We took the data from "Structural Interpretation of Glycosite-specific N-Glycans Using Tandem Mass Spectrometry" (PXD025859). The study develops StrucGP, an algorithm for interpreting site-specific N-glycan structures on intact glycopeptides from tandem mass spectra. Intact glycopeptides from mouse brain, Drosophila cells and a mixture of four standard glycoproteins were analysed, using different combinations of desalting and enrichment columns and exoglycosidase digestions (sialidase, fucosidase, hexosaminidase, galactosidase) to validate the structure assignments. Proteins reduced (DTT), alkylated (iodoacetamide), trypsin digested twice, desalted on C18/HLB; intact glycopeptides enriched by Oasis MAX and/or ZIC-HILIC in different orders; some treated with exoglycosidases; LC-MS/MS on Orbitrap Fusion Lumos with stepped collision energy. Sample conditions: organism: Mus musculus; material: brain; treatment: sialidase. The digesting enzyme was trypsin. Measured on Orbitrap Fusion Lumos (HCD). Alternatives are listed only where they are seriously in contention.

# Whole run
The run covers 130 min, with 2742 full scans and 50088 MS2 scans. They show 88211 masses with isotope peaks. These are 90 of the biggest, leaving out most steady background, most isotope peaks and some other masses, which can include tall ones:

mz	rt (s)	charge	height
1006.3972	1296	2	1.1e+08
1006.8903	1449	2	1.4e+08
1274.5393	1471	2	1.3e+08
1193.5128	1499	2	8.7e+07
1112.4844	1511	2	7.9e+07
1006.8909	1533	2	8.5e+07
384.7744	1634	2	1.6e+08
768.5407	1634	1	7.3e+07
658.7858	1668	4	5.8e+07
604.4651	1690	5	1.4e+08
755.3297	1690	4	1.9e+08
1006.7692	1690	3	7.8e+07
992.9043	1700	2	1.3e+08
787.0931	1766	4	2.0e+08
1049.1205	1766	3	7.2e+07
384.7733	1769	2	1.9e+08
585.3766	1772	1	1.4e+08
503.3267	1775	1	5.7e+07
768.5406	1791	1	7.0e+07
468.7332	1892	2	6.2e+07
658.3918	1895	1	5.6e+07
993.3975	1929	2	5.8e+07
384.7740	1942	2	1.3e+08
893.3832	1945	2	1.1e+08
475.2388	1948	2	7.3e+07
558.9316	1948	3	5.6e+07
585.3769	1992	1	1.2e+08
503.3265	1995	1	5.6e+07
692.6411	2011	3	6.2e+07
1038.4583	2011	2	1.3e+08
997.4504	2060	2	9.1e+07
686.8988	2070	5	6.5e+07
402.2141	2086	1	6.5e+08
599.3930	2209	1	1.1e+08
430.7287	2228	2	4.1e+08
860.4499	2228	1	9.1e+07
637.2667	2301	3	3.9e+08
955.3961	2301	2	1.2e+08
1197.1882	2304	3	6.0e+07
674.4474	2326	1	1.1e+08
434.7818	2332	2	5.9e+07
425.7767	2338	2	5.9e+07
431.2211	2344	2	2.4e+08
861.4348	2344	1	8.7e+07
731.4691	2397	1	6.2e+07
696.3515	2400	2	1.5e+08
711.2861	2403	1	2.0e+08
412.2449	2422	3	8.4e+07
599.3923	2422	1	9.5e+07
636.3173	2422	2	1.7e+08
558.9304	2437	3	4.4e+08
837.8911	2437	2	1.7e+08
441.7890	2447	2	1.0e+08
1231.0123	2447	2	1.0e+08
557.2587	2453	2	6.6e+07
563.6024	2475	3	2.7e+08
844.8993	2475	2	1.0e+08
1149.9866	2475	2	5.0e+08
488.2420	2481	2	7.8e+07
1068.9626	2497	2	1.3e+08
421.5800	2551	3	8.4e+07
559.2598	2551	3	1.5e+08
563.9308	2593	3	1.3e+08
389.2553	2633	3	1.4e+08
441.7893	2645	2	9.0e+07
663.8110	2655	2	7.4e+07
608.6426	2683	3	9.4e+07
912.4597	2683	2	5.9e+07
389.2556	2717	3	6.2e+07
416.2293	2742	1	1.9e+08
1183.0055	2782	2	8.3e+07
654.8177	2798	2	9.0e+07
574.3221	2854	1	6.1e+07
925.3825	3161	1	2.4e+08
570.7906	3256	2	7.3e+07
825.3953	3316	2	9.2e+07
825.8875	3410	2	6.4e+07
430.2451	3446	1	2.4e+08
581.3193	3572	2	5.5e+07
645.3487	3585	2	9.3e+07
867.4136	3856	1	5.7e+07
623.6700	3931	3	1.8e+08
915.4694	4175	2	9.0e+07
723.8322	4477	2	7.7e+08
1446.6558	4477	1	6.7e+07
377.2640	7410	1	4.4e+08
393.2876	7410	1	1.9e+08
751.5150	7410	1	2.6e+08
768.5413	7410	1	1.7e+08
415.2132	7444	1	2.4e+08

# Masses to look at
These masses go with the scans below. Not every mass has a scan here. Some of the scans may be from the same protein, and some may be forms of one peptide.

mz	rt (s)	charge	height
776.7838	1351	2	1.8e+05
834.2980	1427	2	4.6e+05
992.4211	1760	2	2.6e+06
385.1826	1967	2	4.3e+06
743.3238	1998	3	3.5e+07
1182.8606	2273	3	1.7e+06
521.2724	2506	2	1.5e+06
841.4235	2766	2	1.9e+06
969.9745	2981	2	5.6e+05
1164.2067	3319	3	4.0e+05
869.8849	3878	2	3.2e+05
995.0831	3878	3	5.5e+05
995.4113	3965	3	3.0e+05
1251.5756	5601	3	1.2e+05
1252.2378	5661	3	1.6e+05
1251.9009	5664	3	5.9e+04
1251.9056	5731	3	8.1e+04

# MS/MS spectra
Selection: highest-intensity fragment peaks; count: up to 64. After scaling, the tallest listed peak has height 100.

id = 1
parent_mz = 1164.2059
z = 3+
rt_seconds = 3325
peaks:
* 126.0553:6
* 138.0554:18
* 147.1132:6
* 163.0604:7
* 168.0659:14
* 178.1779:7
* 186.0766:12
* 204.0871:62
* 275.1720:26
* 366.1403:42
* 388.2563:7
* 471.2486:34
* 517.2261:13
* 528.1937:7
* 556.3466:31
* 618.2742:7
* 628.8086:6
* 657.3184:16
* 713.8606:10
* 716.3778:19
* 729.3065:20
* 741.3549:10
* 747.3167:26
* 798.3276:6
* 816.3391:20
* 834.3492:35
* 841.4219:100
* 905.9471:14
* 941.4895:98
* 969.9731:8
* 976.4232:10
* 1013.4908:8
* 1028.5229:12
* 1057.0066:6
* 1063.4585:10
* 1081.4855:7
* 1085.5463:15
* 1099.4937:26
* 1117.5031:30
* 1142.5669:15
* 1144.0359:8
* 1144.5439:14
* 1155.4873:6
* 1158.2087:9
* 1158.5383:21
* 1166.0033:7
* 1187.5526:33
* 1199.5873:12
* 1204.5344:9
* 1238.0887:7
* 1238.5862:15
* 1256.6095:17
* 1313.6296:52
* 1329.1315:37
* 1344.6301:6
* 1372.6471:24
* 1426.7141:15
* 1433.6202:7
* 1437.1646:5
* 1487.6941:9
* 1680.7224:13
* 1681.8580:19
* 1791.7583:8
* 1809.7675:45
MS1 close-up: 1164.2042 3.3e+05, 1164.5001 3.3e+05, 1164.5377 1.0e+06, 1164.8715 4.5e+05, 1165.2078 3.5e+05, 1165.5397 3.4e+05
Sequence: AESSAATQ(+0.98)SPSVSSSSSGAEPSALGGGGGSPGAC(+57.02)PALGAK - secure
Assigned peaks:
y20++	841.4219
y10+	941.4895
y16+	1313.6296
b20+	1809.7675
y31++	1329.1315
b9+	834.3492
y10++	471.2486
y28++	1187.5526
y6+	556.3466
b12+	1117.5031
b8+	747.3167
b12-H2O+	1099.4937
y3+	275.1720
y32++	1372.6471
precursor-NH3+++	1158.5383
b8-H2O+	729.3065
b9-H2O+	816.3391
y7+	716.3778
y15+	1256.6095
y16++	657.3184
y13+	1142.5669
y15-H2O+	1238.5862
y12+	1085.5463
y17+	1426.7141
y21++	905.9471
y27++ isotope	1144.5439
b19+	1680.7224
b6+	517.2261
y11+	1028.5229
y14+	1199.5873
y17++	713.8606
b13+	1204.5344
precursor-H2O+++	1158.2087
y34++	1487.6941
y24++	1013.4908
y27++	1144.0359
y23++	969.9731
b20-H2O+	1791.7583
y4+	388.2563
b7+	618.2742
y1+	147.1132
y25++	1057.0066
y15++	628.8086
y33++	1437.1646

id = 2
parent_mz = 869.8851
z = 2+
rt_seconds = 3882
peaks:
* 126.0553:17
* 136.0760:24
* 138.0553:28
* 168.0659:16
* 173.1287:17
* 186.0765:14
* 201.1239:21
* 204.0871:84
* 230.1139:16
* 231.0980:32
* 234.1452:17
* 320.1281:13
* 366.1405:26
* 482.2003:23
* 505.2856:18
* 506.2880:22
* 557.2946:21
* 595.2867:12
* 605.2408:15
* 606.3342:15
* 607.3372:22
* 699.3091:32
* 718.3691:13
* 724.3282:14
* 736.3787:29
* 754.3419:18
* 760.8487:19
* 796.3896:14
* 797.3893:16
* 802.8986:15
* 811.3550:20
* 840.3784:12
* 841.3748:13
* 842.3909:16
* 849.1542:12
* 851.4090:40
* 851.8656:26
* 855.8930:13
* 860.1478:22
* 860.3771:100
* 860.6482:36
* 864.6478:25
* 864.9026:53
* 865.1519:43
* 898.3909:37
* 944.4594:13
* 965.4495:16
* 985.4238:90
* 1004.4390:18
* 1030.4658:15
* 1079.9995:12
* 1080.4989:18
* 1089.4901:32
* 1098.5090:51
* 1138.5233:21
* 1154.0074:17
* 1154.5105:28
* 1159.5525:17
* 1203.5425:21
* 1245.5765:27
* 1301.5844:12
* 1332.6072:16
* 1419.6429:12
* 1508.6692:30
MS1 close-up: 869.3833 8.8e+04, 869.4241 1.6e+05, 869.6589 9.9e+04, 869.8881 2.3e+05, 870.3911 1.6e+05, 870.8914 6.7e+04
Sequence: SMTSSFLSSSEIHNPD - secure
Assigned peaks:
y9+	985.4238
y10+	1098.5090
y8+	898.3909
y2+	231.0980
b14+	1508.6692
y11+	1245.5765
y4+	482.2003
y7+	811.3550
y14++	760.8487
y10-H2O+	1080.4989
b7+	754.3419
y12+	1332.6072
y6+	724.3282
b8+	841.3748
b3+	320.1281
y13+	1419.6429
y5+	595.2867

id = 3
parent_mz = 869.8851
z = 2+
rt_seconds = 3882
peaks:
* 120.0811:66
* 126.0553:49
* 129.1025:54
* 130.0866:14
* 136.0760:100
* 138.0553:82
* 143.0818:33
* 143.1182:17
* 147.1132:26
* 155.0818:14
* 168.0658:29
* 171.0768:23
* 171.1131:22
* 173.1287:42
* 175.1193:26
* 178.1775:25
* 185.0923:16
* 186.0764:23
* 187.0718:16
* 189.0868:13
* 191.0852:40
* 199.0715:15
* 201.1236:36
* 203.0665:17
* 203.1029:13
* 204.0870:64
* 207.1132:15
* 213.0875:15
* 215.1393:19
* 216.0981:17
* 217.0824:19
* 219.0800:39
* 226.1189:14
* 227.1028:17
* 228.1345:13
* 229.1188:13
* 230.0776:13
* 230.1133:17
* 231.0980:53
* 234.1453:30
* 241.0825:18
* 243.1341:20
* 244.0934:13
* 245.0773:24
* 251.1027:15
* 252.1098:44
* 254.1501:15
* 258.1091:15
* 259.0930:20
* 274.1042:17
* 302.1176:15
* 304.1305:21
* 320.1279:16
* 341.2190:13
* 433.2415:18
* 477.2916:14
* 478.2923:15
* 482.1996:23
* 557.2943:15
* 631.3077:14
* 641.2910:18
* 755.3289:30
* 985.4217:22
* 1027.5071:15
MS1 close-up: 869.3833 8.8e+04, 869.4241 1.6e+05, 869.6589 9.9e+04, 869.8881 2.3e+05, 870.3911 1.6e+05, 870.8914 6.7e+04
The same precursor as scan 2 and at about the same time. Shared peaks include that scan's b3+, y2+, y4+ and y9+.
Sequence: SMTSSFLSSSEIHNPD - uncertain
Assigned peaks:
imm(F)	120.0811
y2+	231.0980
a2+	191.0852
b2+	219.0800
y4+	482.1996
y9+	985.4217
b3+	320.1279
b3-H2O+	302.1176
y2-H2O+	213.0875

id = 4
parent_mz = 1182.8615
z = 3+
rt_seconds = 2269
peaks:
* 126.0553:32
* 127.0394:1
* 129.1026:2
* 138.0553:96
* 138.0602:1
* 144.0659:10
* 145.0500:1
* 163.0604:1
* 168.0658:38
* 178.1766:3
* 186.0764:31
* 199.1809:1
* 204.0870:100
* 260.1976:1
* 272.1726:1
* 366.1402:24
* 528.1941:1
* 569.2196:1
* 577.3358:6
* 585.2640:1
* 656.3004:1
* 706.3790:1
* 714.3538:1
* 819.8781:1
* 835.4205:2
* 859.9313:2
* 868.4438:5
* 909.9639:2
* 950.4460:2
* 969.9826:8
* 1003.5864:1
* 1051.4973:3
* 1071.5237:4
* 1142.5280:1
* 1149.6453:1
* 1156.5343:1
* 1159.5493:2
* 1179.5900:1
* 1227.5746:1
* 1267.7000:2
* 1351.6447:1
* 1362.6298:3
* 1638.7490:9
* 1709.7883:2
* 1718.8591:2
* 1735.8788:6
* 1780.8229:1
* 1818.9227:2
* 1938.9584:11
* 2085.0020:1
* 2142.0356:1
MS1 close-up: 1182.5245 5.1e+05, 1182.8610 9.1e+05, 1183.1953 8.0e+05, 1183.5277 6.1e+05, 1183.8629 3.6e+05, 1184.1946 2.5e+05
Sequence: IISENKTDEEPGYIK with an N-glycan of about 1810 Da, composition not settled, taking the precursor as the M+1 isotope peak - probable
Assigned peaks:
HexNAc oxonium	204.0870
HexNAc fragment oxonium	138.0553
HexNAc-2H2O oxonium	168.0658
HexNAc-H2O oxonium	186.0764
HexHexNAc oxonium	366.1402
Y1+	1938.9584
HexNAc fragment oxonium	144.0659
Y1++	969.9826
y5+	577.3358
Y0+	1735.8788
Y0++	868.4438
Y2++	1071.5237
y9+	1051.4973
b10+	1159.5493
y7+	835.4205
y8+	950.4460
y1-H2O+	129.1026
Y2+	2142.0356
y2+	260.1976
y6+	706.3790
Y1+Fuc+	2085.0020
Hex2HexNAc oxonium	528.1941
a2+	199.1809
b10-NH3+	1142.5280
y10+	1179.5900

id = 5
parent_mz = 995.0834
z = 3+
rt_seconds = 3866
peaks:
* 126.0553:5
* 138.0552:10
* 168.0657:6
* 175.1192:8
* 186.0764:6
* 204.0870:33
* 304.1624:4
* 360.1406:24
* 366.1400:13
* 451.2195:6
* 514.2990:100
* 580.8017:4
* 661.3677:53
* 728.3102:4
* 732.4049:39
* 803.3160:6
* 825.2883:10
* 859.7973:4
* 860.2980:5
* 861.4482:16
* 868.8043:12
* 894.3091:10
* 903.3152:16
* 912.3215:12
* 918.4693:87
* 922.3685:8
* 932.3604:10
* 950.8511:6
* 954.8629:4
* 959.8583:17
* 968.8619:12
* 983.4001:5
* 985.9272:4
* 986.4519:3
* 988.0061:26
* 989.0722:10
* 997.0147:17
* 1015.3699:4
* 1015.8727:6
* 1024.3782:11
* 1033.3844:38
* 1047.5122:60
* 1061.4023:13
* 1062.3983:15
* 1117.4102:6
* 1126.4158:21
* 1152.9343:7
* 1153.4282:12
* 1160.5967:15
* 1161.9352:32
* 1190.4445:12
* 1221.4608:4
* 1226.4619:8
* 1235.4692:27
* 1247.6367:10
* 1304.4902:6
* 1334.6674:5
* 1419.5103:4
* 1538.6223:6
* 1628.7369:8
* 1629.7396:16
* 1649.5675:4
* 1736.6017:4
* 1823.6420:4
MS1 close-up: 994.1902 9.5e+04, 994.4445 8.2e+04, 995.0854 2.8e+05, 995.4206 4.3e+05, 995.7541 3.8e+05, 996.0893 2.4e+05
Sequence: ADDSREEEEENDDDSSLEGEAFPLER - secure
Assigned peaks:
y4+	514.2990
y8+	918.4693
y9+	1047.5122
y5+	661.3677
y6+	732.4049
b18++	1033.3844
b21++	1161.9352
b22++	1235.4692
b20++	1126.4158
b17-H2O++	959.8583
b16-H2O++	903.3152
y7+	861.4482
y10+	1160.5967
b9+ isotope	1062.3983
b9+	1061.4023
b21-NH3++	1153.4282
b10+	1190.4445
b16++	912.3215
b17++	968.8619
b15++	868.8043
b18-H2O++	1024.3782
b8+	932.3604
precursor-H2O+++	989.0722
b14++	825.2883
y11+	1247.6367
b22-H2O++	1226.4619
y1+	175.1192
b21-H2O++	1152.9343
b7+	803.3160
b20-H2O++	1117.4102
b11+	1304.4902
y12+	1334.6674
b15-NH3++	860.2980
b14+	1649.5675
y10++	580.8017
b12+	1419.5103
y2+	304.1624
b16+	1823.6420
b15+	1736.6017
b15-H2O++	859.7973

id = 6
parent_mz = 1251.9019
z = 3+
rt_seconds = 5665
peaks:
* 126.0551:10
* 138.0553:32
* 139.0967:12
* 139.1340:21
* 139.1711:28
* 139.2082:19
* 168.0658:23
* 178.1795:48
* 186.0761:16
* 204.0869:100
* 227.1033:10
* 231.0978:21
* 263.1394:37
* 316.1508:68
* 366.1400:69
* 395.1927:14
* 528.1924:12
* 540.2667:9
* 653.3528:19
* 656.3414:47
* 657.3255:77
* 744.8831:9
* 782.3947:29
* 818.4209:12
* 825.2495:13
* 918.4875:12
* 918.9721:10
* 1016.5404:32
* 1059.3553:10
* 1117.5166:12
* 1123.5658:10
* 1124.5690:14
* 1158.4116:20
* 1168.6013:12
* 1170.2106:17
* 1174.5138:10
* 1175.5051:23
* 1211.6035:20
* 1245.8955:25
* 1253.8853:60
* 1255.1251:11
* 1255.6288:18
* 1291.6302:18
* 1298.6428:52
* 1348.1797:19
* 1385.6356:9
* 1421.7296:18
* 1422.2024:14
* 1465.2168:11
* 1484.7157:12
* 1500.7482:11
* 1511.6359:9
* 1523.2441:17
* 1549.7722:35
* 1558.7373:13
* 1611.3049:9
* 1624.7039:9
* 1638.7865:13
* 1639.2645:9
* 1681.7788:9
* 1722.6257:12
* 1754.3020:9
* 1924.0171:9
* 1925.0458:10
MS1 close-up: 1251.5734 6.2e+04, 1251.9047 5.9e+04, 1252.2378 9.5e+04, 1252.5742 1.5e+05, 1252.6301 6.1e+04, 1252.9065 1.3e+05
Sequence: SC(+57.02)GSSC(+57.02)ADSFVSSSSSQ(+0.98)PVSIFSTSQVHDLIFWR - favoured; SC(+57.02)GSSC(+57.02)ADSFVSSSSSQ(+0.98)PVSLFSTSQVHDLIFWR - outside chance
The I/L forms fit the peaks equally well.
Assigned peaks for the first candidate:
y23++	1298.6428
y17++	1016.5404
precursor-H2O+++	1245.8955
b11+	1158.4116
y21++	1211.6035
y24++	1348.1797
y22++ isotope	1255.6288
y25++	1421.7296
y19++	1124.5690
b8+	825.2495
b17+	1722.6257
y13++	818.4209
y15++	918.4875
y26++	1465.2168
y22++	1255.1251
b10+	1059.3553
y12++	744.8831
y30++	1681.7788

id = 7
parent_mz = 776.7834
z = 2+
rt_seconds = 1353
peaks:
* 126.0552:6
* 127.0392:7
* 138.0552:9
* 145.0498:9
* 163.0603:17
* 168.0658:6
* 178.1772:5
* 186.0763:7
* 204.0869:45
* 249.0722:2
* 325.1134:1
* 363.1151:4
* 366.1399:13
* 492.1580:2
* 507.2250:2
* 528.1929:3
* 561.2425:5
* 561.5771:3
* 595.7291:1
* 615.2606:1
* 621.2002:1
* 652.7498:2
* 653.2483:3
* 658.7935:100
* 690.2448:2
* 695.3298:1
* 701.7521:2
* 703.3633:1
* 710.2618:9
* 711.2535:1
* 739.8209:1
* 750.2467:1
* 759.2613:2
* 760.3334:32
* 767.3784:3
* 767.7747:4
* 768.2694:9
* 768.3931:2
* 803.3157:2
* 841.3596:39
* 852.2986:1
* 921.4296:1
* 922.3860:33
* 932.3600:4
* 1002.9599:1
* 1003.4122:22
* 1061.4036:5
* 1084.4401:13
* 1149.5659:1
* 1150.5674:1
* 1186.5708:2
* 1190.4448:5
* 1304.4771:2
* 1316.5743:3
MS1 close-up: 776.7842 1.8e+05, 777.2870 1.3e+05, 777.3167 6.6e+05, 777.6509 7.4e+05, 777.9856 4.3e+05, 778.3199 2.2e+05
Compared with scan 5, the neutral mass is about 1430.68 Da lighter. The peaks in common include scan 5's b7+, b8+, b9+ and b10+.
Sequence: ADDSREEEEENDD - probable
Assigned peaks:
precursor-NH3++	768.2694
b12++	710.2618
b10+	1190.4448
b9+	1061.4036
precursor-H2O++	767.7747
y3+	363.1151
b8+	932.3600
b11++ isotope	653.2483
b11++	652.7498
b7+	803.3157
b12-NH3++	701.7521
y2+	249.0722
y4+	492.1580
b10++	595.7291
y5+	621.2002
y6+	750.2467

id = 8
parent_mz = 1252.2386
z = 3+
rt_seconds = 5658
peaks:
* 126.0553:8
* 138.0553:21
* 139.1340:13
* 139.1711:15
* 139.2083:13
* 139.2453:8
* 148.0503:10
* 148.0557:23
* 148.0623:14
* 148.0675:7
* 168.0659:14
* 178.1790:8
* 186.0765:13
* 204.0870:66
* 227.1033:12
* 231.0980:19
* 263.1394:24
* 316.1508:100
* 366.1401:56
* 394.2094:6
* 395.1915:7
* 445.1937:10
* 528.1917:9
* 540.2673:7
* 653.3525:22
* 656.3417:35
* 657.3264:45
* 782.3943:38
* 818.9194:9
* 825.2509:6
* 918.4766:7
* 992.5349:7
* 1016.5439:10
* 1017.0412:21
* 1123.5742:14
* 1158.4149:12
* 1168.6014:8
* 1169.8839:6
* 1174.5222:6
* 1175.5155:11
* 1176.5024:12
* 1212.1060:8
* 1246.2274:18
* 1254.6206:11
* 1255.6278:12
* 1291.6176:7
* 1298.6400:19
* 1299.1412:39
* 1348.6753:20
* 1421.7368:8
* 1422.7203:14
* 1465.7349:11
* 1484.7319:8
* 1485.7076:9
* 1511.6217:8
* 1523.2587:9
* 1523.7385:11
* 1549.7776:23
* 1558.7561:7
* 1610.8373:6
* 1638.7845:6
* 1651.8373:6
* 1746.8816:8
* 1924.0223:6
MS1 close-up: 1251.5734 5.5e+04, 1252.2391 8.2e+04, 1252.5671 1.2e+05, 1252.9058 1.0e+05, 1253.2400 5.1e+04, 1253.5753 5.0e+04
Sequence: SC(+57.02)GSSC(+57.02)ADSFVSSSSSQ(+0.98)PVSIFSTSQ(+0.98)VHDLIFWR - favoured; SC(+57.02)GSSC(+57.02)ADSFVSSSSSQ(+0.98)PVSLFSTSQ(+0.98)VHDLIFWR - outside chance
The I/L forms fit the peaks equally well.
Assigned peaks for the first candidate:
y23++	1299.1412
y28-H2O++	1549.7776
y17++	1017.0412
y24++	1348.6753
precursor-H2O+++	1246.2274
y22++	1255.6278
b11+	1158.4149
y26++	1465.7349
y27++	1523.2587
y13++	818.9194
y20++	1168.6014
y21++	1212.1060
y28++	1558.7561
y32+++	1169.8839
y29++	1638.7845
b8+	825.2509

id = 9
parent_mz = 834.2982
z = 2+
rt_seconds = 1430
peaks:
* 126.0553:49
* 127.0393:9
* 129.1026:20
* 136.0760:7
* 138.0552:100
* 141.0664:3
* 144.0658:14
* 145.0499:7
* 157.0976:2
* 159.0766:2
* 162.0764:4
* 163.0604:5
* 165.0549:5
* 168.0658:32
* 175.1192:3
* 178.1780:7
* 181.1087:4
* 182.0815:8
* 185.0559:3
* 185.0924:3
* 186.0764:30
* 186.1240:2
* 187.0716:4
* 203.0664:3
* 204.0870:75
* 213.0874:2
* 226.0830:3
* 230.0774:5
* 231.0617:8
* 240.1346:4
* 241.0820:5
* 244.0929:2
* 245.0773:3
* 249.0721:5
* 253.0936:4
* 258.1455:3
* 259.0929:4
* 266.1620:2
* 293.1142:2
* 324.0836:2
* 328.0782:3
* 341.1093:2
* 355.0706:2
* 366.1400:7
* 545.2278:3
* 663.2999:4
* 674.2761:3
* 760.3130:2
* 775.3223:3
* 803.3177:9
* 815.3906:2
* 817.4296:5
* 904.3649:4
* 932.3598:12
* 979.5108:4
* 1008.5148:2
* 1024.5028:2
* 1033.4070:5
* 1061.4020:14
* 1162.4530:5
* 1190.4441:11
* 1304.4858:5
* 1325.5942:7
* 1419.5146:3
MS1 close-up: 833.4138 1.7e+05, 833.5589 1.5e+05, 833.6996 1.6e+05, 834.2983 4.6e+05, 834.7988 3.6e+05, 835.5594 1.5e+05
Compared with scan 7, this peptide measures about 115.03 Da heavier. Recurring here: scan 7's b7+, b8+, b9+, b10+ and y2+.
Sequence: ADDSREEEEENDDD - probable
Assigned peaks:
b9+	1061.4020
b8+	932.3598
b10+	1190.4441
b7+	803.3177
y2-H2O+	231.0617
y2+	249.0721
a10+	1162.4530
b11+	1304.4858
a9+	1033.4070
b2+	187.0716
a8+	904.3649
b5+	545.2278
a7+	775.3223
b12+	1419.5146
b6+	674.2761
a2+	159.0766

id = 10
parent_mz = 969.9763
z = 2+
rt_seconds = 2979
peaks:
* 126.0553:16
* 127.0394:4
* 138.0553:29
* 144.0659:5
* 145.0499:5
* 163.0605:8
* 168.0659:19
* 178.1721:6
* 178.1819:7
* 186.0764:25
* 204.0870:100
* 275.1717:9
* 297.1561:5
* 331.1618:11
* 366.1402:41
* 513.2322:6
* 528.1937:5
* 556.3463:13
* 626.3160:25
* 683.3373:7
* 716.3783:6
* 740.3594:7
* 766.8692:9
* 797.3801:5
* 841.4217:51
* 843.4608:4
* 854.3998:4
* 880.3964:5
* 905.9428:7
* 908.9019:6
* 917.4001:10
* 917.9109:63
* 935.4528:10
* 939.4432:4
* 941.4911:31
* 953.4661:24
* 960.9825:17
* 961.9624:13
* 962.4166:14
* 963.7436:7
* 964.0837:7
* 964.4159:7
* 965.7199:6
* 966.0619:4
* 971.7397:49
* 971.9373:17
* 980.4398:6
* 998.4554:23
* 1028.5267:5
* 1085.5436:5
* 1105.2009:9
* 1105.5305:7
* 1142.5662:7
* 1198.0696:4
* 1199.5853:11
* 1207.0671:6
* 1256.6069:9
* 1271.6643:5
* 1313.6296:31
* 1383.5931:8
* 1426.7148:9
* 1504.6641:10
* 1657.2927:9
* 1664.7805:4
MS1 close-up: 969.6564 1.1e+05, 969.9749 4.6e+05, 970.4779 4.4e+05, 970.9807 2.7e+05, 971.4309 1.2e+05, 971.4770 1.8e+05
Against scan 1, this peptide measures about 1551.66 Da lighter. Shared peaks include that scan's y12+, y13+, y14+, y15+, y16+, y17+, y20++ and y21++.
Sequence: GAEPSALGGGGGSPGAC(+57.02)PALGAK - secure
Assigned peaks:
y20++	841.4217
y10+	941.4911
y16+	1313.6296
b7+	626.3160
b13+	998.4554
y6+	556.3463
y14+	1199.5853
y3+	275.1717
y17+	1426.7148
y15+	1256.6069
b17+	1383.5931
b8+	683.3373
y21++	905.9428
b9+	740.3594
y13+	1142.5662
b6+	513.2322
b13-H2O+	980.4398
y7+	716.3783
y12+	1085.5436
b10+	797.3801
y11+	1028.5267
b11+	854.3998
b20+	1664.7805

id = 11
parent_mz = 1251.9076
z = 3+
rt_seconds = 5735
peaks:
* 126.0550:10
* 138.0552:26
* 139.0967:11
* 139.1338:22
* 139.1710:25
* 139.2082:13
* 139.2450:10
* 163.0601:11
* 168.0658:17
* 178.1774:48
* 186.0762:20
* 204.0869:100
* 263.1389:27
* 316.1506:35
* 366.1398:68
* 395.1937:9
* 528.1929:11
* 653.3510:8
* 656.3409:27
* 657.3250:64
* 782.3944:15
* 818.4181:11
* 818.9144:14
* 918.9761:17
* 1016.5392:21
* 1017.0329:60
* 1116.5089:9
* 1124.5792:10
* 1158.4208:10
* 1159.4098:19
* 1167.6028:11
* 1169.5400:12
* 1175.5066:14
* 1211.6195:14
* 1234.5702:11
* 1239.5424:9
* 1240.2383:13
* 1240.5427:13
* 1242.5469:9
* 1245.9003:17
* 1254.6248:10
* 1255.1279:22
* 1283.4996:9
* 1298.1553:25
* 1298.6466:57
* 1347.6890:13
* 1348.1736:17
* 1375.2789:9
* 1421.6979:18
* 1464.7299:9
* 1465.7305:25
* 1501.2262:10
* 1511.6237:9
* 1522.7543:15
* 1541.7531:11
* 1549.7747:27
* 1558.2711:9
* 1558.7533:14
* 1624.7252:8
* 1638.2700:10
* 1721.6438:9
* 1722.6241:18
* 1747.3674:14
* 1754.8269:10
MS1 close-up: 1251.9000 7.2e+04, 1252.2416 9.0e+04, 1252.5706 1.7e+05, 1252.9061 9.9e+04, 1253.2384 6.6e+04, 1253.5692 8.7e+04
Sequence: SC(+57.02)GSSC(+57.02)ADSFVSSSSSQPVSIFSTSQ(+0.98)VHDLIFWR - favoured; SC(+57.02)GSSC(+57.02)ADSFVSSSSSQPVSLFSTSQ(+0.98)VHDLIFWR - outside chance
The I/L forms fit the peaks equally well.
Assigned peaks for the first candidate:
y17++	1017.0329
y23++	1298.6466
int SQ(+0.98)V	316.1506
y28-NH3++	1549.7747
y22++	1255.1279
y25++	1421.6979
y15++	918.9761
y24++	1348.1736
precursor-H2O+++	1245.9003
y27++	1522.7543
y13++	818.9144
y21++	1211.6195
b11+	1158.4208
y19++	1124.5792
y29++	1638.2700
y28++	1558.2711
b17+	1721.6438

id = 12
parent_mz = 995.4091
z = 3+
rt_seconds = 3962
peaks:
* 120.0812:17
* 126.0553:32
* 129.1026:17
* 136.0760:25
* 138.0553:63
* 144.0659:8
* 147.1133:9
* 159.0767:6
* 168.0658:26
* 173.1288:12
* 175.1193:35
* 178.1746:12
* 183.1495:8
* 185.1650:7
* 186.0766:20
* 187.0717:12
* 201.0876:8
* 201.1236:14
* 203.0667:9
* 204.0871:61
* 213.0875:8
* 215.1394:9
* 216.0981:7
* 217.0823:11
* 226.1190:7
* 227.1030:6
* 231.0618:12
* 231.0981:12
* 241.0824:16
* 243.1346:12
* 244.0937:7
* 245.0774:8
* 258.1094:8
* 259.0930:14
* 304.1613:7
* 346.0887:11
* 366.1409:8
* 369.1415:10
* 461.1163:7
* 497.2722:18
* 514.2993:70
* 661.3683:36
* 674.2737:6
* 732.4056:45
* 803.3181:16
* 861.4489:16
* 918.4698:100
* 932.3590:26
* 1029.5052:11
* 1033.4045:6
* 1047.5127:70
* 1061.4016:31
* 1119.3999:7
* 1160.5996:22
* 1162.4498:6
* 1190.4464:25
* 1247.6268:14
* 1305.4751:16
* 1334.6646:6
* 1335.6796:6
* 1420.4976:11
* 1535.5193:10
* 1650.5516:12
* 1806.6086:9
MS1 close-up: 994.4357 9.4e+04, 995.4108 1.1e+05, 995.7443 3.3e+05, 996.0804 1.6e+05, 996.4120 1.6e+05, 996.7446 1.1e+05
Against scan 5, this peptide measures about 0.98 Da heavier. Shared peaks include that scan's y5+, y6+, y7+, y8+, y9+, y10+, y11+ and y12+. Moved by the same mass: that scan's b11+ to 1305.4751, b12+ to 1420.4976, b14+ to 1650.5516.
Sequence: ADDSREEEEEN(+0.98)DDDSSLEGEAFPLER - secure
Assigned peaks:
y8+	918.4698
y4+	514.2993
y9+	1047.5127
y6+	732.4056
y5+	661.3683
y1+	175.1193
b9+	1061.4016
b8+	932.3590
b10+	1190.4464
y10+	1160.5996
y4-NH3+	497.2722
imm(F)	120.0812
y7+	861.4489
b7+	803.3181
int EE-H2O	241.0824
b11+	1305.4751
int EE	259.0930
int SL	201.1236
y11+	1247.6268
int LE	243.1346
b2+	187.0717
int DD	231.0618
int EE-CO	231.0981
b14+	1650.5516
int SL-CO	173.1288
b12+	1420.4976
y9-H2O+	1029.5052
int EN(+0.98)-CO	217.0823
int N(+0.98)DD	346.0887
b13+	1535.5193
int LE-CO	215.1394
int DS	203.0667
b16-H2O+	1806.6086
int GEA	258.1094
int EN(+0.98)	245.0774
int EA	201.0876
int N(+0.98)DDD	461.1163
y2+	304.1613
y12+ isotope	1335.6796
y12+	1334.6646
b6+	674.2737
a9+	1033.4045
a2+	159.0767
a10+	1162.4498

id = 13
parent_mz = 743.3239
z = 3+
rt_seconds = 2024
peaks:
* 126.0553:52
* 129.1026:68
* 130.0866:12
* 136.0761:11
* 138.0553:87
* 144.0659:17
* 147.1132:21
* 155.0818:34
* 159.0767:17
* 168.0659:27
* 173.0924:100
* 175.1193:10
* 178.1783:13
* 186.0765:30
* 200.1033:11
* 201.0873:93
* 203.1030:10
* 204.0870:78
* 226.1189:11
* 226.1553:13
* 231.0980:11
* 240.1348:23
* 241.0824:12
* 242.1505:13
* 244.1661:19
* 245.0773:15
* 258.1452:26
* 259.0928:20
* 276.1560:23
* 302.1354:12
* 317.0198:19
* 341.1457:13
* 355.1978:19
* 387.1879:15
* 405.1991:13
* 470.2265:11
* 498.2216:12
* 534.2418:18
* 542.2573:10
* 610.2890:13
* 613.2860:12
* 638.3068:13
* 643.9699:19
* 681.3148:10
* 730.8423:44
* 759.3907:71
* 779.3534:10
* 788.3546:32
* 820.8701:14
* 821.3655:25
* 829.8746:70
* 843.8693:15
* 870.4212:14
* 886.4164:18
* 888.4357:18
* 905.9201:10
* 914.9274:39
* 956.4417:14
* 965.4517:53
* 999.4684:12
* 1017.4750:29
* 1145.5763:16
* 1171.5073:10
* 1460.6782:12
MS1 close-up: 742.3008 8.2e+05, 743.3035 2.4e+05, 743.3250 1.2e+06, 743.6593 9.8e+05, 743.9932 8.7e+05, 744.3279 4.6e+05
Sequence: GEPGEPGTAGPP(+15.99)GPSVGDEDSM(+15.99)R - outside chance; GEPGEP(+15.99)GTAGPPGPSVGDEDSM(+15.99)R - outside chance; VESPGTYQQDPWAM(+15.99)TDEEK selected as M+1 - outside chance
Assigned peaks for the first candidate:
a2+	159.0767
b4+	341.1457
b17+	1460.6782
y1+	175.1193

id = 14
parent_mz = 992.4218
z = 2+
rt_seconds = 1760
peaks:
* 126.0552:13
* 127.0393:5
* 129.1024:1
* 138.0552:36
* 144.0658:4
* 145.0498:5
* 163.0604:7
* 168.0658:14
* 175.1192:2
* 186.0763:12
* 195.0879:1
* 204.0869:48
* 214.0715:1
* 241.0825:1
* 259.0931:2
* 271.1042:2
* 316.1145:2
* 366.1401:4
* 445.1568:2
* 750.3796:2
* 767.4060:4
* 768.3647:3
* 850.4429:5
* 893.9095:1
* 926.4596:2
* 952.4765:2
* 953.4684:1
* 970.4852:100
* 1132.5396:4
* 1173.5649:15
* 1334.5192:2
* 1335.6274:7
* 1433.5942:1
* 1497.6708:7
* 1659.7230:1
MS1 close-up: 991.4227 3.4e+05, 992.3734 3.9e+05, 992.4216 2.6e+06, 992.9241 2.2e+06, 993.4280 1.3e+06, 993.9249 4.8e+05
Sequence: HGNIQ(+0.98)VSC(+57.02)VEC(+57.02)SNQ(+0.98)HGR - outside chance; HGNIQ(+0.98)VSC(+57.02)VEC(+57.02)SN(+0.98)QHGR - outside chance; HGN(+0.98)IQVSC(+57.02)VEC(+57.02)SNQ(+0.98)HGR - outside chance; HGN(+0.98)IQVSC(+57.02)VEC(+57.02)SN(+0.98)QHGR - outside chance
The peaks do not settle the modification site.
Assigned peaks for the first candidate:
y1+	175.1192
y11+	1334.5192
b2+	195.0879
y12+	1433.5942

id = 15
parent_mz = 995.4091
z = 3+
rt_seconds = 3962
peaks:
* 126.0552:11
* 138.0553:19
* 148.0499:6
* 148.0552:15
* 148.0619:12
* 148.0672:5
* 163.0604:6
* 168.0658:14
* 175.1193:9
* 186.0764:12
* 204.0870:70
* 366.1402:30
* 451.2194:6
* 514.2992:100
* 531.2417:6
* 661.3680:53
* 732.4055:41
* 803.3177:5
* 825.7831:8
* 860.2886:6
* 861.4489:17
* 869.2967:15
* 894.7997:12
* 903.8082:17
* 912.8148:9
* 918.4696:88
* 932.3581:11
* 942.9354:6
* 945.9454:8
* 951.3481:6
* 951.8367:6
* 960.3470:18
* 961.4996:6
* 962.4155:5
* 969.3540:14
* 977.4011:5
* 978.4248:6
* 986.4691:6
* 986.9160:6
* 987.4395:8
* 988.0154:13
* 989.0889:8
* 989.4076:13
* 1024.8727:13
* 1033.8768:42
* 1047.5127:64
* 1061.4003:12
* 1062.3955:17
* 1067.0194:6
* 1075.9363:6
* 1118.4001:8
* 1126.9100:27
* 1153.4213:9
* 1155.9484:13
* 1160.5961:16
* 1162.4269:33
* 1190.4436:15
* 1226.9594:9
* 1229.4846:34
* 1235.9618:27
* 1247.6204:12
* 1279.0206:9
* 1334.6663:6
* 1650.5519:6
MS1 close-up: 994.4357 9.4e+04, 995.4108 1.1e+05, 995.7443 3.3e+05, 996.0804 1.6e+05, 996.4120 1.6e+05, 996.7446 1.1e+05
The same precursor as scan 12 and at about the same time. The peaks in common include that scan's y5+, y6+, y7+, y8+, y9+, y10+, y11+ and y12+.
Sequence: ADDSREEEEEN(+0.98)DDDSSLEGEAFPLER - probable
Assigned peaks:
y4+	514.2992
y8+	918.4696
y9+	1047.5127
y5+	661.3680
b18++	1033.8768
y6+	732.4055
b21++	1162.4269
b22++	1235.9618
b20++	1126.9100
b17-H2O++	960.3470
b19++	1062.3955
b16-H2O++	903.8082
y7+	861.4489
y10+	1160.5961
b15++	869.2967
b10+	1190.4436
b17++	969.3540
precursor-H2O+++	989.4076
b18-H2O++	1024.8727
b9+	1061.4003
y11+	1247.6204
b8+	932.3581
b16++	912.8148
y1+	175.1193
b21-H2O++	1153.4213
b22-H2O++	1226.9594
b20-NH3++	1118.4001
b14++	825.7831
b14+	1650.5519
y12+	1334.6663
b15-H2O++	860.2886
b7+	803.3177
y17++	962.4155

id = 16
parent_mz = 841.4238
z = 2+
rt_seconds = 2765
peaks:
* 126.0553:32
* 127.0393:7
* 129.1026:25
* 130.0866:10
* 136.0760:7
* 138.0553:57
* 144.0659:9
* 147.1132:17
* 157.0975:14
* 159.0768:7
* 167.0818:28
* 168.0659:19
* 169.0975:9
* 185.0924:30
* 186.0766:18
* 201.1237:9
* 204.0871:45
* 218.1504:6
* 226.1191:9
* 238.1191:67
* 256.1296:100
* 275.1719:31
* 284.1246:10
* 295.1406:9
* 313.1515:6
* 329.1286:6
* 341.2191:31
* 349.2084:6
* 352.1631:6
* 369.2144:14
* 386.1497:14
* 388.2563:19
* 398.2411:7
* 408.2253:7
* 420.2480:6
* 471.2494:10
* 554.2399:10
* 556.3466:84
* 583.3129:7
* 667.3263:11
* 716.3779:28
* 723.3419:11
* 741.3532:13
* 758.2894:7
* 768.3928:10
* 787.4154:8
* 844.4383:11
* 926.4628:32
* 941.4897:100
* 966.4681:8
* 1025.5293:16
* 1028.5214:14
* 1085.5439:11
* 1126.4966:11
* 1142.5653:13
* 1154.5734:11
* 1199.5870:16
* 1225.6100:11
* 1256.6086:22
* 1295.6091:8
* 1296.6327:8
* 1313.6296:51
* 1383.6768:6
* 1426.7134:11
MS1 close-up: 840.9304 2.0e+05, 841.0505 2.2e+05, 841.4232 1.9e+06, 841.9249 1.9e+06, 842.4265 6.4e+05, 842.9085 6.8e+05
Compared with scan 10, the neutral mass is about 257.11 Da lighter. Recurring here: that scan's y10+, y11+, y12+, y13+, y14+, y15+, y16+ and y17+. Moved by the same mass: scan 10's b6+ to 256.1296 (b3+ here), b7+ to 369.2144 (b4+ here), b13+ to 741.3532 (b10+ here), b17+ to 1126.4966 (b14+ here).
Sequence: PSALGGGGGSPGAC(+57.02)PALGAK - secure
Assigned peaks:
b3+	256.1296
y10+	941.4897
y6+	556.3466
b3-H2O+	238.1191
y16+	1313.6296
a4+	341.2191
y3+	275.1719
b2+	185.0924
y7+	716.3779
b2-H2O+	167.0818
y1-H2O+	129.1026
y15+	1256.6086
y4+	388.2563
y1+	147.1132
y14+	1199.5870
int PGAC(+57.02)	386.1497
b4+	369.2144
a2+	157.0975
y11+	1028.5214
y13+	1142.5653
b10+	741.3532
b10-H2O+	723.3419
y12+	1085.5439
b14+	1126.4966
y17+	1426.7134
y9+	844.4383
int PGAC(+57.02)PA	554.2399
y10++	471.2494
y1-NH3+	130.0866
int PA	169.0975
int PGA	226.1191
y2-NH3+	201.1237
y8+	787.4154
b13+	966.4681
y16-H2O+	1295.6091
int SA	159.0768
b5-H2O+	408.2253
y2+	218.1504
int AC(+57.02)P	329.1286
int SPGA	313.1515

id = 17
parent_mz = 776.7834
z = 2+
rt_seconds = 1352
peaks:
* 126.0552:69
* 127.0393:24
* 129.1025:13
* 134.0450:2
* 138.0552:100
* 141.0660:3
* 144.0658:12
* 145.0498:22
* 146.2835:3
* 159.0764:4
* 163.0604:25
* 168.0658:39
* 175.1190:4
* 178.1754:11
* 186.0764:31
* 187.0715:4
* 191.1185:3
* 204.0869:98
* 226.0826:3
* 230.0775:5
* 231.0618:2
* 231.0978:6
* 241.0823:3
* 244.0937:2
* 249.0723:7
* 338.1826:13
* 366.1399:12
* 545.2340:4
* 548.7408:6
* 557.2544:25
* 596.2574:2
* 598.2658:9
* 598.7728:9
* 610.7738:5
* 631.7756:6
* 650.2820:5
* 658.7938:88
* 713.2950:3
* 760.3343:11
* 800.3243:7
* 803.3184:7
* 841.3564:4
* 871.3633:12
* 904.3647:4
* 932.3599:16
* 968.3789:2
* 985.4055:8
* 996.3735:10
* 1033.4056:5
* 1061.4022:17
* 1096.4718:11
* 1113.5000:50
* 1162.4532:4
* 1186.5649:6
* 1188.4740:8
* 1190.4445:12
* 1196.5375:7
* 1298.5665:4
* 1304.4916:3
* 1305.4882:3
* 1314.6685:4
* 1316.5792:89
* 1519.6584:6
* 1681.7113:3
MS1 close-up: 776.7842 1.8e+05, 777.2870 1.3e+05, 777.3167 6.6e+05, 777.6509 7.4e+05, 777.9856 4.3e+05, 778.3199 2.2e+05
Same precursor as scan 7 and at about the same time. The peaks in common include scan 7's b7+, b8+, b9+, b10+ and y2+.
Sequence: ADDSREEEEENDD - probable
Assigned peaks:
b9+	1061.4022
b8+	932.3599
b10+	1190.4445
b7+	803.3184
y2+	249.0723
a9+	1033.4056
a10+	1162.4532
b5+	545.2340
a8+	904.3647
b2+	187.0715
a2+	159.0764
b11+ isotope	1305.4882
b11+	1304.4916
y2-H2O+	231.0618
y1+	134.0450

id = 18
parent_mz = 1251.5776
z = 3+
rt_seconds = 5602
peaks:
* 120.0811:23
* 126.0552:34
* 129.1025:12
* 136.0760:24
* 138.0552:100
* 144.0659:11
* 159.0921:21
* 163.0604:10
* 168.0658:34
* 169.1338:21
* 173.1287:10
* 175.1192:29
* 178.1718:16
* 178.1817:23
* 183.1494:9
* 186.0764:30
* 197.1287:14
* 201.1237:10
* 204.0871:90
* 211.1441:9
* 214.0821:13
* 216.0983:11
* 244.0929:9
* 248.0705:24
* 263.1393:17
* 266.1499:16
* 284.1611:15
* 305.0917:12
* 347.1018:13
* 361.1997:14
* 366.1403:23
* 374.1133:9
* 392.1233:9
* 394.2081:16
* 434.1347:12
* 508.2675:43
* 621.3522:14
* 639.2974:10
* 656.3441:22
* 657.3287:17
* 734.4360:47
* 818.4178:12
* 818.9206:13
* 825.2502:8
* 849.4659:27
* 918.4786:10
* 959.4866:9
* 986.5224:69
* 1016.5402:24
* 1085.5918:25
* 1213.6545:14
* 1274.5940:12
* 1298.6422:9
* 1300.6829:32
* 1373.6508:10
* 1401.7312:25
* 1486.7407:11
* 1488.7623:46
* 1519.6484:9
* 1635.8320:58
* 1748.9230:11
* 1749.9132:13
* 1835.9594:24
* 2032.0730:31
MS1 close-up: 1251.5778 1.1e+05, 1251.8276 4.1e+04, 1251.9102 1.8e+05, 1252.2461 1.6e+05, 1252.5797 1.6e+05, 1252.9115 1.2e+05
Sequence: SC(+57.02)GSSC(+57.02)ADSFVSSSSSQPVSIFSTSQVHDLIFWR - probable; SC(+57.02)GSSC(+57.02)ADSFVSSSSSQPVSLFSTSQVHDLIFWR - outside chance
The I/L forms fit the peaks equally well.
Assigned peaks for the first candidate:
y7+	986.5224
y13+	1635.8320
y5+	734.4360
y12+	1488.7623
y3+	508.2675
y10+	1300.6829
y17+	2032.0730
y1+	175.1192
y6+	849.4659
y11+	1401.7312
y8+	1085.5918
y15+	1835.9594
b2+	248.0705
y17++	1016.5402
imm(F)	120.0811
imm(W)	159.0921
int PV-CO	169.1338
int PVS-H2O	266.1499
int PVS	284.1611
y4+	621.3522
y9+	1213.6545
y2+	361.1997
int PV	197.1287
y13++ isotope	818.9206
y14+ isotope	1749.9132
int C(+57.02)AD	347.1018
b3+	305.0917
int SC(+57.02)AD	434.1347
y13++	818.4178
y14+	1748.9230
int SQ	216.0983
int SI-CO	173.1287
int SI	201.1237
y15++	918.4786
b4+	392.1233
b4-H2O+	374.1133
b8+	825.2502

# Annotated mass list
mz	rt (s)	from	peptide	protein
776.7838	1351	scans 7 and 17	ADDSREEEEENDD	Strip1
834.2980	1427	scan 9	ADDSREEEEENDDD	Strip1
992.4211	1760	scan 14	HGNIQ(+0.98)VSC(+57.02)VEC(+57.02)SNQ(+0.98)HGR (only a guess)	Dmxl2, if the peptide is right
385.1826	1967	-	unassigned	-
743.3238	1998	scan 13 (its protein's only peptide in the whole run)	GEPGEPGTAGPP(+15.99)GPSVGDEDSM(+15.99)R (only a guess)	Col4a2, if the peptide is right (rests on one peptide)
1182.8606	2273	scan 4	IISENKTDEEPGYIK plus an N-glycan near 1810 Da; its composition is open, taking the precursor as the M+1 isotope peak	Grin2b
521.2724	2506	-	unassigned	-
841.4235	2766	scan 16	PSALGGGGGSPGAC(+57.02)PALGAK	Rtn3
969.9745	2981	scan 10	GAEPSALGGGGGSPGAC(+57.02)PALGAK	Rtn3
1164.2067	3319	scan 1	AESSAATQ(+0.98)SPSVSSSSSGAEPSALGGGGGSPGAC(+57.02)PALGAK	Rtn3
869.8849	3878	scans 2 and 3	SMTSSFLSSSEIHNPD	Rtn3
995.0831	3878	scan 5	ADDSREEEEENDDDSSLEGEAFPLER	Strip1
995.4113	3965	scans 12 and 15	ADDSREEEEEN(+0.98)DDDSSLEGEAFPLER	Strip1
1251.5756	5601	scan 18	SC(+57.02)GSSC(+57.02)ADSFVSSSSSQPVSIFSTSQVHDLIFWR	a variant or close relative of Rtn3
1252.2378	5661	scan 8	SC(+57.02)GSSC(+57.02)ADSFVSSSSSQ(+0.98)PVSIFSTSQ(+0.98)VHDLIFWR (I or L uncertain)	a variant or close relative of Rtn3
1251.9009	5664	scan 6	SC(+57.02)GSSC(+57.02)ADSFVSSSSSQ(+0.98)PVSIFSTSQVHDLIFWR (I or L uncertain)	a variant or close relative of Rtn3
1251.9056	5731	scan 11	SC(+57.02)GSSC(+57.02)ADSFVSSSSSQPVSIFSTSQ(+0.98)VHDLIFWR (I or L uncertain)	a variant or close relative of Rtn3

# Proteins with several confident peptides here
- Scans 1, 2, 6, 8, 10, 11, 16 and 18: 5 peptides of Reticulon-3 (Rtn3, Q9ES97) or of its close relatives. Scan 3 may belong here too.
- Scans 5, 7, 9, 12, 15 and 17: 3 peptides of Striatin-interacting protein 1 (Strip1, Q8C079). These scans cover residues 375-400 of its 837 residues.